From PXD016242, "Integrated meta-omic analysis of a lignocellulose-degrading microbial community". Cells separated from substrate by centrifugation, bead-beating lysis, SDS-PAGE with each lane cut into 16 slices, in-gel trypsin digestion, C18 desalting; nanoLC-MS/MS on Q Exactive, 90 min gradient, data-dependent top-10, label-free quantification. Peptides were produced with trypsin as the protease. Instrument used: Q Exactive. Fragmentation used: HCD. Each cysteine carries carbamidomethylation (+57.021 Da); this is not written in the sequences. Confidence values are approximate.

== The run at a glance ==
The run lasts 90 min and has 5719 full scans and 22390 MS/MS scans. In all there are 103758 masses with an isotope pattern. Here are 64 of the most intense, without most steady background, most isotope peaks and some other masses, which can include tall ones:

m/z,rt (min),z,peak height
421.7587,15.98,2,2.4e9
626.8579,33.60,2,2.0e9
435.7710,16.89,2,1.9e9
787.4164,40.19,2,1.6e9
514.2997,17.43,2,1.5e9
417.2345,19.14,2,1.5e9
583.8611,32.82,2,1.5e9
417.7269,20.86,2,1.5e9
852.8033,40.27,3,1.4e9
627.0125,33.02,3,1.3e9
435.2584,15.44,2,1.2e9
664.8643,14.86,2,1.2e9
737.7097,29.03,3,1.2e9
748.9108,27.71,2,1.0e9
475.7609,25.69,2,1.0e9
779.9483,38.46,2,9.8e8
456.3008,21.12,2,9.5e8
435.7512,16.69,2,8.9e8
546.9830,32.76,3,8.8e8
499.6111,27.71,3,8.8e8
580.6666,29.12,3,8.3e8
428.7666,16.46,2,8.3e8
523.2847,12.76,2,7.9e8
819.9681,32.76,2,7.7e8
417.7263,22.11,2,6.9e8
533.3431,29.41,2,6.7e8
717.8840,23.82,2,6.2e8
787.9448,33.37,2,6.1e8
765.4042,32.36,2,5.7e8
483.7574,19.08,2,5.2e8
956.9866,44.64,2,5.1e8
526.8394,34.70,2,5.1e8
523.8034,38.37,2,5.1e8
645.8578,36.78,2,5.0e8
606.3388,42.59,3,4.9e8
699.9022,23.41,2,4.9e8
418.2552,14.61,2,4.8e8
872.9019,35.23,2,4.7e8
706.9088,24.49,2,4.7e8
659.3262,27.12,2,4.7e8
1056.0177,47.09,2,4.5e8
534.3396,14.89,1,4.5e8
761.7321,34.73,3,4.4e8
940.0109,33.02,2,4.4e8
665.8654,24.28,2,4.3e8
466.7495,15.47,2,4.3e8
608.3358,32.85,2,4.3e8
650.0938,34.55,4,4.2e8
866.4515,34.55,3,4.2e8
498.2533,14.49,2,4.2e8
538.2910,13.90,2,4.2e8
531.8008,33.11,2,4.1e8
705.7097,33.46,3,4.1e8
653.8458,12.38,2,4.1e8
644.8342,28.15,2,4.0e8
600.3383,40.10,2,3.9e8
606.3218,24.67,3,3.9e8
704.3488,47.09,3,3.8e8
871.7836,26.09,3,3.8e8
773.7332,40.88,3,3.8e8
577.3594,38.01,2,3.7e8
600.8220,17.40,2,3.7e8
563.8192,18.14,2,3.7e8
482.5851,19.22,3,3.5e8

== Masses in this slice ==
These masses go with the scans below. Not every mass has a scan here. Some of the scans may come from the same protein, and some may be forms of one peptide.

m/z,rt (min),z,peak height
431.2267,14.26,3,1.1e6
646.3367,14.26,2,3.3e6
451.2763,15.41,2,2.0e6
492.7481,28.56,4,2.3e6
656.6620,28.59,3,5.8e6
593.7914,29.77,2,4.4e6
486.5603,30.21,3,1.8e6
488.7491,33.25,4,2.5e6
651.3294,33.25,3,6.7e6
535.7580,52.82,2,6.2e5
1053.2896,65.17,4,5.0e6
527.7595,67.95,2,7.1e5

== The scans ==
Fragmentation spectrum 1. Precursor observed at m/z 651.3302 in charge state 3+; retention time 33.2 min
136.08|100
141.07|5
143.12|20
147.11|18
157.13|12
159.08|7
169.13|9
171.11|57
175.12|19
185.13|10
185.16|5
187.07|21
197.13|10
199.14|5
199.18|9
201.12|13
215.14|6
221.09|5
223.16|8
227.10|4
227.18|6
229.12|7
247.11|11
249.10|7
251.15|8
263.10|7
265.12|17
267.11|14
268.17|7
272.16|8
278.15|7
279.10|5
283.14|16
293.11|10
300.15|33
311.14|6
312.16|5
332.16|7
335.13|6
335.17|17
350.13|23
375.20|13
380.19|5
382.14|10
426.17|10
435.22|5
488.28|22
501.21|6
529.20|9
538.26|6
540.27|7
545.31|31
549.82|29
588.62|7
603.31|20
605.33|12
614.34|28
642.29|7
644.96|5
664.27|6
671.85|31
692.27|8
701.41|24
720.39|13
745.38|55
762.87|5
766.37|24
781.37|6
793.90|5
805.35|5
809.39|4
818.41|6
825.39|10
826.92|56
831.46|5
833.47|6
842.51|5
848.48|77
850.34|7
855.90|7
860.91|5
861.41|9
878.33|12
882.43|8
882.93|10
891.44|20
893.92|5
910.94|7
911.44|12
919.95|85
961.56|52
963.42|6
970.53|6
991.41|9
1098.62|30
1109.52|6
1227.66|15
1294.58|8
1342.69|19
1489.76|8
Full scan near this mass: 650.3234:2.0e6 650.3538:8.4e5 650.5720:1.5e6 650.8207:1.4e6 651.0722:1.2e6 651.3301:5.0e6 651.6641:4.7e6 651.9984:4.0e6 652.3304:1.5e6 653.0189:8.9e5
Leading candidate: LGEYFKKNIFEPLGMK with a potassium ion in place of a proton (+37.956 Da) (unlocalised)
Chance of being right: 90%
From: Beta-lactamase (Cst_c17230, L7VT47, Thermoclostridium stercorarium)
Peak identities: 136.08: Y immonium, 143.12: a2, 147.11: y1, 159.08: int GE-CO, 171.11: b2, 187.07: int GE, 265.12: int EY-CO, 268.17: int PLG, 272.16: a3, 278.15: y2, 283.14: int YF-CO, 293.11: int EY, 300.15: b3, 311.14: int YF, 335.17: y3, 350.13: int GEY, 545.31: y5, 671.85: y11^2, 745.38: y12^2, 826.92: y13^2, 882.43: y14-H2O^2, 882.93: y14-H2O^2 M+1, 891.44: y14^2, 910.94: y15-H2O^2, 911.44: y15-NH3^2, 919.95: y15^2, 1342.69: y11, 1489.76: y12

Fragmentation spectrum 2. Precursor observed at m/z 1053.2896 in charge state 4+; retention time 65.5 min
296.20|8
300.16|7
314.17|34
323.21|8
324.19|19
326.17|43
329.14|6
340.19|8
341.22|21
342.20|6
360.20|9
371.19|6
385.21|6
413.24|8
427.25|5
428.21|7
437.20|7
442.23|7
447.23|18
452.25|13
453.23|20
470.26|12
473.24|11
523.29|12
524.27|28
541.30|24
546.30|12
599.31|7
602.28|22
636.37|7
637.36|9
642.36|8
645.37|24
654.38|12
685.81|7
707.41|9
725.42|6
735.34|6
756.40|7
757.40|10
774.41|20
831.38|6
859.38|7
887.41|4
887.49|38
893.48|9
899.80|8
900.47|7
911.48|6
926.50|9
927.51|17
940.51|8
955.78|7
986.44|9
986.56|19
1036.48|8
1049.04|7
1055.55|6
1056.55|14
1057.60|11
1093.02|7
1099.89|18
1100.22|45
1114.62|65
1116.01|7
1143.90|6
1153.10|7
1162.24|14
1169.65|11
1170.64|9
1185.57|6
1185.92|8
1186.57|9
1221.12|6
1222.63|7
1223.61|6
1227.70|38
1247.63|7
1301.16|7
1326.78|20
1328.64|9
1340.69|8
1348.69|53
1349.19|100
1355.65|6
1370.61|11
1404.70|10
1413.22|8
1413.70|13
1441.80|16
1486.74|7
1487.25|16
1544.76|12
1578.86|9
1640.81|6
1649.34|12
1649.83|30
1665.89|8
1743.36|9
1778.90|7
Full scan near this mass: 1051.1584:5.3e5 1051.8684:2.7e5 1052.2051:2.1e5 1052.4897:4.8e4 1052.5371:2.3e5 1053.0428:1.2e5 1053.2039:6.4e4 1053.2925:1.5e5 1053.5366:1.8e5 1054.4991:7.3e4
Leading candidate: Q[Deamidated]VIAALANEPLDFEPGTHFQYSLSHDVLGAVIEVVSGQR selected as M+2
Chance of being right: 80%
Runners-up: QVIAALAN[Deamidated]EPLDFEPGTHFQYSLSHDVLGAVIEVVSGQR selected as M+2 [10%]
From: Beta-lactamase (Cst_c17230, L7VT47, Thermoclostridium stercorarium)
Peak identities (best match): 324.19: b3-H2O, 326.17: int PLD, 340.19: int EPL, 341.22: int VLGA, 342.20: b3, 360.20: y3, 385.21: int DVLG, 413.24: b4, 428.21: int LANE, 447.23: y4, 473.24: int PLDF, 546.30: y5, 602.28: int PLDFE, 645.37: y6, 756.40: y7-H2O, 757.40: y7-H2O M+1, 774.41: y7, 887.49: y8, 893.48: b9-H2O, 911.48: b9, 986.56: y9, 1057.60: y10, 1099.89: y30^3, 1100.22: y30^3 M+1, 1114.62: y11, 1221.12: y22^2, 1227.70: y12, 1326.78: y13, 1348.69: y25^2, 1349.19: y25^2 M+1, 1404.70: y26-NH3^2, 1413.22: y26^2, 1441.80: y14, 1486.74: y27^2, 1487.25: y27^2 M+1, 1578.86: y15, 1640.81: y30-NH3^2, 1649.34: y30^2, 1649.83: y30^2 M+1, 1665.89: y16

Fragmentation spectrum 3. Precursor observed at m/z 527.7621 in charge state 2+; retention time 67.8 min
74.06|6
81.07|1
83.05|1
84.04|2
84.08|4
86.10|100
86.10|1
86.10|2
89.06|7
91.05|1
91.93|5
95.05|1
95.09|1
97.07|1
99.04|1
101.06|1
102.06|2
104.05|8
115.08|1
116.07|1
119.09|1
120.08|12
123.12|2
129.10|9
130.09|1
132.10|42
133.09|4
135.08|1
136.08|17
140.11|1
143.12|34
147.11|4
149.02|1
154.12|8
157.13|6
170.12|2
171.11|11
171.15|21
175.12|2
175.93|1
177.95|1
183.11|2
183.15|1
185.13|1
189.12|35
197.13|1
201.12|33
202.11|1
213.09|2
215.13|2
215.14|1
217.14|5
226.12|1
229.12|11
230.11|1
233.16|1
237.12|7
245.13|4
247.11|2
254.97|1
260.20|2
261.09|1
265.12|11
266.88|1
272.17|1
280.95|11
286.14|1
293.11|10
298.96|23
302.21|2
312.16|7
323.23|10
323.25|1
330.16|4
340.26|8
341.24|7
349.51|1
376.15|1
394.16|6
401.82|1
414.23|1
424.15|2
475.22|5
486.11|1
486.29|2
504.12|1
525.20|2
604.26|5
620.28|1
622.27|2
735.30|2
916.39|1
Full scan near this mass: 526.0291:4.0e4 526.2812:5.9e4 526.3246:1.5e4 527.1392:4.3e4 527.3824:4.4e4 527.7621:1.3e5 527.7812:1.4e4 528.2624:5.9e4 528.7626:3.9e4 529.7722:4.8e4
Leading candidate: DLTYEMLGL
Chance of being right: 98%
From: Beta-lactamase (Cst_c17230, L7VT47, Thermoclostridium stercorarium)
Peak identities: 74.06: T immonium, 84.04: E-H2O immonium, 86.10: L/I immonium, 102.06: E immonium, 104.05: M immonium, 132.10: y1, 136.08: Y immonium, 171.11: y2-H2O, 189.12: y2, 197.13: int LT-H2O, 201.12: a2, 215.14: int LT, 217.14: int ML-CO, 229.12: b2, 237.12: int TY-CO, 245.13: int ML, 247.11: int TY-H2O, 261.09: int EM, 265.12: int TY, 293.11: int YE, 302.21: y3, 312.16: b3-H2O, 330.16: b3, 376.15: int TYE-H2O, 394.16: int TYE, 424.15: int YEM, 475.22: b4-H2O, 525.20: int TYEM, 604.26: b5-H2O, 622.27: b5, 735.30: b6-H2O

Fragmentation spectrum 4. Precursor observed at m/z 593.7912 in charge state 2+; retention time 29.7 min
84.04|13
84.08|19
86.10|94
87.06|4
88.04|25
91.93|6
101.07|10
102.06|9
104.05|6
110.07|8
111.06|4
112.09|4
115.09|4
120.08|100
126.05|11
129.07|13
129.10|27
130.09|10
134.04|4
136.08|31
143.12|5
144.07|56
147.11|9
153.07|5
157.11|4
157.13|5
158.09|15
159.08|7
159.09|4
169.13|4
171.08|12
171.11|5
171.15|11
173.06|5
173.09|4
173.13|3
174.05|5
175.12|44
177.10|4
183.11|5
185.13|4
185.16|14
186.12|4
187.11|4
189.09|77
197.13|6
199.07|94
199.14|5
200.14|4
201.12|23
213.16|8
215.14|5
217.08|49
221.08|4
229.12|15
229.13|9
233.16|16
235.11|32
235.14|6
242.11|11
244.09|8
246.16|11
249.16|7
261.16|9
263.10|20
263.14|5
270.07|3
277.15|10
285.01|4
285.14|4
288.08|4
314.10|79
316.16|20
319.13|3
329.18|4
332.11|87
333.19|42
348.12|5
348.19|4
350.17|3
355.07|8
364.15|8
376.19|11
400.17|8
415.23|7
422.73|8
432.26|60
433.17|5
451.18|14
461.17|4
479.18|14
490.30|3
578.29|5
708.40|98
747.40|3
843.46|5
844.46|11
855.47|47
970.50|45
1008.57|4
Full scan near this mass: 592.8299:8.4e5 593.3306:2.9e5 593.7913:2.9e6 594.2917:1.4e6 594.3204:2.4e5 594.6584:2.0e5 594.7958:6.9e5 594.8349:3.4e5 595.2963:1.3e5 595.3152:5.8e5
Leading candidate: DTDFLYVSAR
Chance of being right: 99%
From: V-type ATP synthase subunit C (atpC, F4LR52, Tepidanaerobacter acetatoxydans)
Peak identities: 86.10: L/I immonium, 88.04: a1, 112.09: R-NH3 immonium, 120.08: F immonium, 136.08: Y immonium, 157.11: y1-H2O, 158.09: y1-NH3, 159.08: int SA, 175.12: y1, 187.11: int VS, 189.09: a2, 199.07: b2-H2O, 217.08: b2, 229.13: y2-NH3, 233.16: int FL-CO, 235.11: int DF-CO, 235.14: int YV-CO, 246.16: y2, 249.16: int LY-CO, 261.16: int FL, 263.10: int DF, 263.14: int YV, 277.15: int LY, 314.10: b3-H2O, 316.16: y3-NH3, 332.11: b3, 333.19: y3, 350.17: int YVS, 364.15: int TDF, 376.19: int DFL, 415.23: y4-NH3, 432.26: y4, 451.18: a4, 461.17: b4-H2O, 479.18: b4, 578.29: y5-NH3, 708.40: y6, 855.47: y7, 970.50: y8

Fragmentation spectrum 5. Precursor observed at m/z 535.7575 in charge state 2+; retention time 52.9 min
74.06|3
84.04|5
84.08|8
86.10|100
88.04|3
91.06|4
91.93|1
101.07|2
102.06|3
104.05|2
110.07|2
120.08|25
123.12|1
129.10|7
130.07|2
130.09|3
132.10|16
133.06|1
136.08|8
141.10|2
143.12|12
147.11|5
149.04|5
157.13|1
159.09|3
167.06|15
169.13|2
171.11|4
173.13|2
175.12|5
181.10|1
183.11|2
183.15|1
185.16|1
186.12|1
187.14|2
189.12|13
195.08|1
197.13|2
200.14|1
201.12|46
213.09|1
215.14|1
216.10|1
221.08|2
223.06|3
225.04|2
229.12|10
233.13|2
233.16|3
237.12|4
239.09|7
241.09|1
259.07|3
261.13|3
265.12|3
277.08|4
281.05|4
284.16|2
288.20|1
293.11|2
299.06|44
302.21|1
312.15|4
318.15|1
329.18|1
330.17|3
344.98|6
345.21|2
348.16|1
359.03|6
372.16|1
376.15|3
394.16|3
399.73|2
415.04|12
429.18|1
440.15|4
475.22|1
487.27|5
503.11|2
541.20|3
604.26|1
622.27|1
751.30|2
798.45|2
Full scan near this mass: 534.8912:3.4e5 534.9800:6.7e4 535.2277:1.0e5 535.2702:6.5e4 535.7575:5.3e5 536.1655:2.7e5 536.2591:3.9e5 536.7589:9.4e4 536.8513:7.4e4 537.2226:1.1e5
Relative to scan 3, this peptide measures about 15.99 Da heavier. Shared peaks include that scan's b2, b3, b5, y1, y2 and y3.
Leading candidate: DLTYEM[Oxidation]LGL
Chance of being right: 99%
From: Beta-lactamase (Cst_c17230, L7VT47, Thermoclostridium stercorarium)
Peak identities: 74.06: T immonium, 84.04: E-H2O immonium, 86.10: L/I immonium, 88.04: a1, 102.06: E immonium, 104.05: M immonium, 132.10: y1, 136.08: Y immonium, 171.11: y2-H2O, 187.14: int LT-CO, 189.12: y2, 197.13: int LT-H2O, 201.12: a2, 215.14: int LT, 229.12: b2, 233.13: int M[Oxidation]L-CO, 237.12: int TY-CO, 259.07: int EM[Oxidation]-H2O, 261.13: int M[Oxidation]L, 265.12: int TY, 277.08: int EM[Oxidation], 293.11: int YE, 302.21: y3, 312.15: b3-H2O, 318.15: int M[Oxidation]LG, 330.17: b3, 376.15: int TYE-H2O, 394.16: int TYE, 440.15: int YEM[Oxidation], 475.22: b4-H2O, 541.20: int TYEM[Oxidation], 604.26: b5-H2O, 622.27: b5, 751.30: b6-H2O

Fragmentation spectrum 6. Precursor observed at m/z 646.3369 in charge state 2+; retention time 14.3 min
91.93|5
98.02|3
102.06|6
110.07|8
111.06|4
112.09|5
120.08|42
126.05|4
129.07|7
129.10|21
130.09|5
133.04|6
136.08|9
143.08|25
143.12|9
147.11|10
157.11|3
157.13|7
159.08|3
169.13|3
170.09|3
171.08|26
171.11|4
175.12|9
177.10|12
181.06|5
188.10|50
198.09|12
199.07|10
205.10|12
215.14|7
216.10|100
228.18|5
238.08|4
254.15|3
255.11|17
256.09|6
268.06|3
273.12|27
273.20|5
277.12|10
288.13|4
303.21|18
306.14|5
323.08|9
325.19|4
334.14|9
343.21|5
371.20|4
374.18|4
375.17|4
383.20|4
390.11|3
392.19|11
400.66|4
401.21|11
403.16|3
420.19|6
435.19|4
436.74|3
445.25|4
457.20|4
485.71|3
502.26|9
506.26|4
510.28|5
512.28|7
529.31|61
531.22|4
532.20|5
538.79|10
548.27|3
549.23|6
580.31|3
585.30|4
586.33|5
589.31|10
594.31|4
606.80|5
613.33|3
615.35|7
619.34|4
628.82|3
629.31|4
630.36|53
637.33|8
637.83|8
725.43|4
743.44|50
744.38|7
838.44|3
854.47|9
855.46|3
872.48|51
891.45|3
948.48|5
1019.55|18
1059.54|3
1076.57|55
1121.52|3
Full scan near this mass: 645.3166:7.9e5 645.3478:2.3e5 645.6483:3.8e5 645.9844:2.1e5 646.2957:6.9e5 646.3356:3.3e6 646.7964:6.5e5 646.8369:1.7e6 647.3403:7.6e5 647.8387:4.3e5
Leading candidate: NTGFELTPERK
Chance of being right: 99%
From: Beta-lactamase (Cst_c17230, L7VT47, Thermoclostridium stercorarium)
Peak identities: 102.06: E immonium, 112.09: R-NH3 immonium, 120.08: F immonium, 129.10: y1-H2O, 130.09: y1-NH3, 147.11: y1, 159.08: int TG, 177.10: int GF-CO, 188.10: a2, 198.09: b2-H2O, 199.07: b2-NH3, 205.10: int GF, 215.14: int LT, 216.10: b2, 255.11: b3-H2O, 256.09: b3-NH3, 273.12: b3, 277.12: int FE, 288.13: int TGF-H2O, 303.21: y2, 306.14: int TGF, 334.14: int GFE, 383.20: int PER, 392.19: a4, 403.16: b4-NH3, 420.19: b4, 435.19: int TGFE, 436.74: y7^2, 510.28: y8^2, 512.28: y4-NH3, 529.31: y4, 531.22: b5-H2O, 532.20: b5-NH3, 538.79: y9^2, 549.23: b5, 580.31: y10-H2O^2, 589.31: y10^2, 613.33: y5-NH3, 630.36: y5, 637.33: precursor-H2O^2, 637.83: precursor-NH3^2, 725.43: y6-H2O, 743.44: y6, 854.47: y7-H2O, 855.46: y7-NH3, 872.48: y7, 1019.55: y8, 1059.54: y9-NH3, 1076.57: y9

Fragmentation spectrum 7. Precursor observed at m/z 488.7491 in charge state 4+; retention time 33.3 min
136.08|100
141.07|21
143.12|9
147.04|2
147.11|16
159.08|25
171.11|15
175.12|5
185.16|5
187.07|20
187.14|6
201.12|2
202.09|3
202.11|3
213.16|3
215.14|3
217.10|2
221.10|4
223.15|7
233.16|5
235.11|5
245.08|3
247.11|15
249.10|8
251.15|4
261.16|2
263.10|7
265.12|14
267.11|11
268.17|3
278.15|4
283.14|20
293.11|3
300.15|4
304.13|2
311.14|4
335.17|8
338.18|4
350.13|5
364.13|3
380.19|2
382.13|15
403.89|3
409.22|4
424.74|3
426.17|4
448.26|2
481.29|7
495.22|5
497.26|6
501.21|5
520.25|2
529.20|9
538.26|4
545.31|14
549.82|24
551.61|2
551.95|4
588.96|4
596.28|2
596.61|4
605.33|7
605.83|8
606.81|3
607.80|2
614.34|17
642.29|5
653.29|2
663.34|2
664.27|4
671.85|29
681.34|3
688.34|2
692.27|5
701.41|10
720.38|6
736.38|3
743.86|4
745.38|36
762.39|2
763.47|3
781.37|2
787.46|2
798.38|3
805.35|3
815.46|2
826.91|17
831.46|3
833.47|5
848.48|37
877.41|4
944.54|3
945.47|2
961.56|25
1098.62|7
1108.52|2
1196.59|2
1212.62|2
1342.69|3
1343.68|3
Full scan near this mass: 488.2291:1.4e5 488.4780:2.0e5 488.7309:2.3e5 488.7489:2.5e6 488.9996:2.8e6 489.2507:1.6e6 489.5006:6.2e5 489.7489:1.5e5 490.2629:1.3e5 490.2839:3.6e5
Same neutral mass as scan 1, at another charge and at about the same time. Recurring here: scan 1's y1, y2, y3, y5, y11, y11^2, y12^2 and y13^2.
Leading candidate: LGEYFKKNIFEPLGMK + a potassium ion in place of a proton (+37.956 Da) (site open)
Chance of being right: 90%
From: Beta-lactamase (Cst_c17230, L7VT47, Thermoclostridium stercorarium)
Peak identities: 136.08: Y immonium, 143.12: a2, 147.11: y1, 159.08: int GE-CO, 171.11: b2, 187.07: int GE, 233.16: int IF-CO, 261.16: int IF, 265.12: int EY-CO, 268.17: int PLG, 278.15: y2, 283.14: int YF-CO, 293.11: int EY, 300.15: b3, 311.14: int YF, 335.17: y3, 350.13: int GEY, 448.26: y4, 497.26: y12^3, 545.31: y5, 551.61: y13^3, 551.95: y13^3 M+1, 607.80: y10^2, 663.34: y11-NH3^2, 671.85: y11^2, 736.38: y12-H2O^2, 743.86: b12-H2O^2, 745.38: y12^2, 826.91: y13^2, 1196.59: y10-H2O, 1342.69: y11

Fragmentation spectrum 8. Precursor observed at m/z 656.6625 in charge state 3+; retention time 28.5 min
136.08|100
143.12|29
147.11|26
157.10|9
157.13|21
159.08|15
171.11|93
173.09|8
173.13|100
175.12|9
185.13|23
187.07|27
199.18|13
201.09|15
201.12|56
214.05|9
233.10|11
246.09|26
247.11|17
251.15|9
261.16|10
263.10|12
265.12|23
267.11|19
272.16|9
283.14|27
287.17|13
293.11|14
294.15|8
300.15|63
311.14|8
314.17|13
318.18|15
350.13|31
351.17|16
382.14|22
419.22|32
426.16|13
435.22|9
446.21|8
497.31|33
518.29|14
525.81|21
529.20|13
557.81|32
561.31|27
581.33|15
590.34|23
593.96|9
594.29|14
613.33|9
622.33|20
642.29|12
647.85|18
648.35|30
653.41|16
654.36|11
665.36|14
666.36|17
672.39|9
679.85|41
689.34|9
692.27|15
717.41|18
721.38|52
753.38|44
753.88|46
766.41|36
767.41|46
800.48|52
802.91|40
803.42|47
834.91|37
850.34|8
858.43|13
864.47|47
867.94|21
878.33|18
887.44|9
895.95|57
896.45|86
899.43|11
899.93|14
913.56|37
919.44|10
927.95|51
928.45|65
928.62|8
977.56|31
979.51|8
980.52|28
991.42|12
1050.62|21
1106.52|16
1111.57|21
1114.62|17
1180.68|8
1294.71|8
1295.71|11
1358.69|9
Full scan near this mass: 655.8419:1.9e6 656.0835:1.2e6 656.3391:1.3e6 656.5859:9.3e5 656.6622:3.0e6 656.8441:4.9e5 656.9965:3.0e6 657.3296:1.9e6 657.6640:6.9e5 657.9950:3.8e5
Compared with scan 1, the neutral mass is about 16.00 Da heavier. The peaks in common include that scan's b2, b3 and y1. Shifted by that mass, divided by the ion's charge: scan 1's y2 to 294.15, y3 to 351.17, y5 to 561.31, y11 to 1358.69, y11^2 to 679.85.
Leading candidate: LGEYFKKNIFEPLGM[Oxidation]K + a potassium ion in place of a proton (+37.956 Da) (site open)
Chance of being right: 90%
From: Beta-lactamase (Cst_c17230, L7VT47, Thermoclostridium stercorarium)
Peak identities: 136.08: Y immonium, 143.12: a2, 147.11: y1, 171.11: b2, 272.16: a3, 287.17: y3-CH4SO, 294.15: y2, 300.15: b3, 350.13: int GEY, 351.17: y3, 497.31: y5-CH4SO, 561.31: y5, 647.85: y11-CH4SO^2, 679.85: y11^2, 721.38: y12-CH4SO^2, 753.38: y12^2, 753.88: y12^2 M+1, 802.91: y13-CH4SO^2, 803.42: y13-CH4SO^2 M+1, 834.91: y13^2, 895.95: y15-CH4SO^2, 896.45: y15-CH4SO^2 M+1, 899.43: y14^2, 899.93: y14^2 M+1, 919.44: y15-NH3^2, 927.95: y15^2, 928.45: y15^2 M+1, 980.52: b8, 1358.69: y11

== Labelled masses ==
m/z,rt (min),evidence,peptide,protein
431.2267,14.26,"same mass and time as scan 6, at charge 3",NTGFELTPERK,Beta-lactamase (L7VT47)
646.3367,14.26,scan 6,NTGFELTPERK,Beta-lactamase (L7VT47)
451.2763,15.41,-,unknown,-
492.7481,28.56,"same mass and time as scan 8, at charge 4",LGEYFKKNIFEPLGM[Oxidation]K with a potassium ion in place of a proton (+37.956 Da) (unlocalised),Beta-lactamase (L7VT47)
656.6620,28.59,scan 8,LGEYFKKNIFEPLGM[Oxidation]K with a potassium ion in place of a proton (+37.956 Da) (unlocalised),Beta-lactamase (L7VT47)
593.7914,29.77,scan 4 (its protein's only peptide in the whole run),DTDFLYVSAR,atpC (rests on one peptide)
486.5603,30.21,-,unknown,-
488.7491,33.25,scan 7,LGEYFKKNIFEPLGMK with a potassium ion in place of a proton (+37.956 Da) (unlocalised),Beta-lactamase (L7VT47)
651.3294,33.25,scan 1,"LGEYFKKNIFEPLGMK, carrying a potassium ion in place of a proton (+37.956 Da) at an undetermined site",Beta-lactamase (L7VT47)
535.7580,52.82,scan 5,DLTYEM[Oxidation]LGL,Beta-lactamase (L7VT47)
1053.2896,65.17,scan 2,Q[Deamidated]VIAALANEPLDFEPGTHFQYSLSHDVLGAVIEVVSGQR selected as M+2 (uncertain),Beta-lactamase (L7VT47)
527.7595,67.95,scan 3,DLTYEMLGL,Beta-lactamase (L7VT47)

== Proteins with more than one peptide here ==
- Scans 1, 2, 3, 5, 6, 7 and 8: 4 peptides of Beta-lactamase (Cst_c17230, L7VT47, Thermoclostridium stercorarium). These scans cover residues 144-209 and 369-377 of its 377 residues.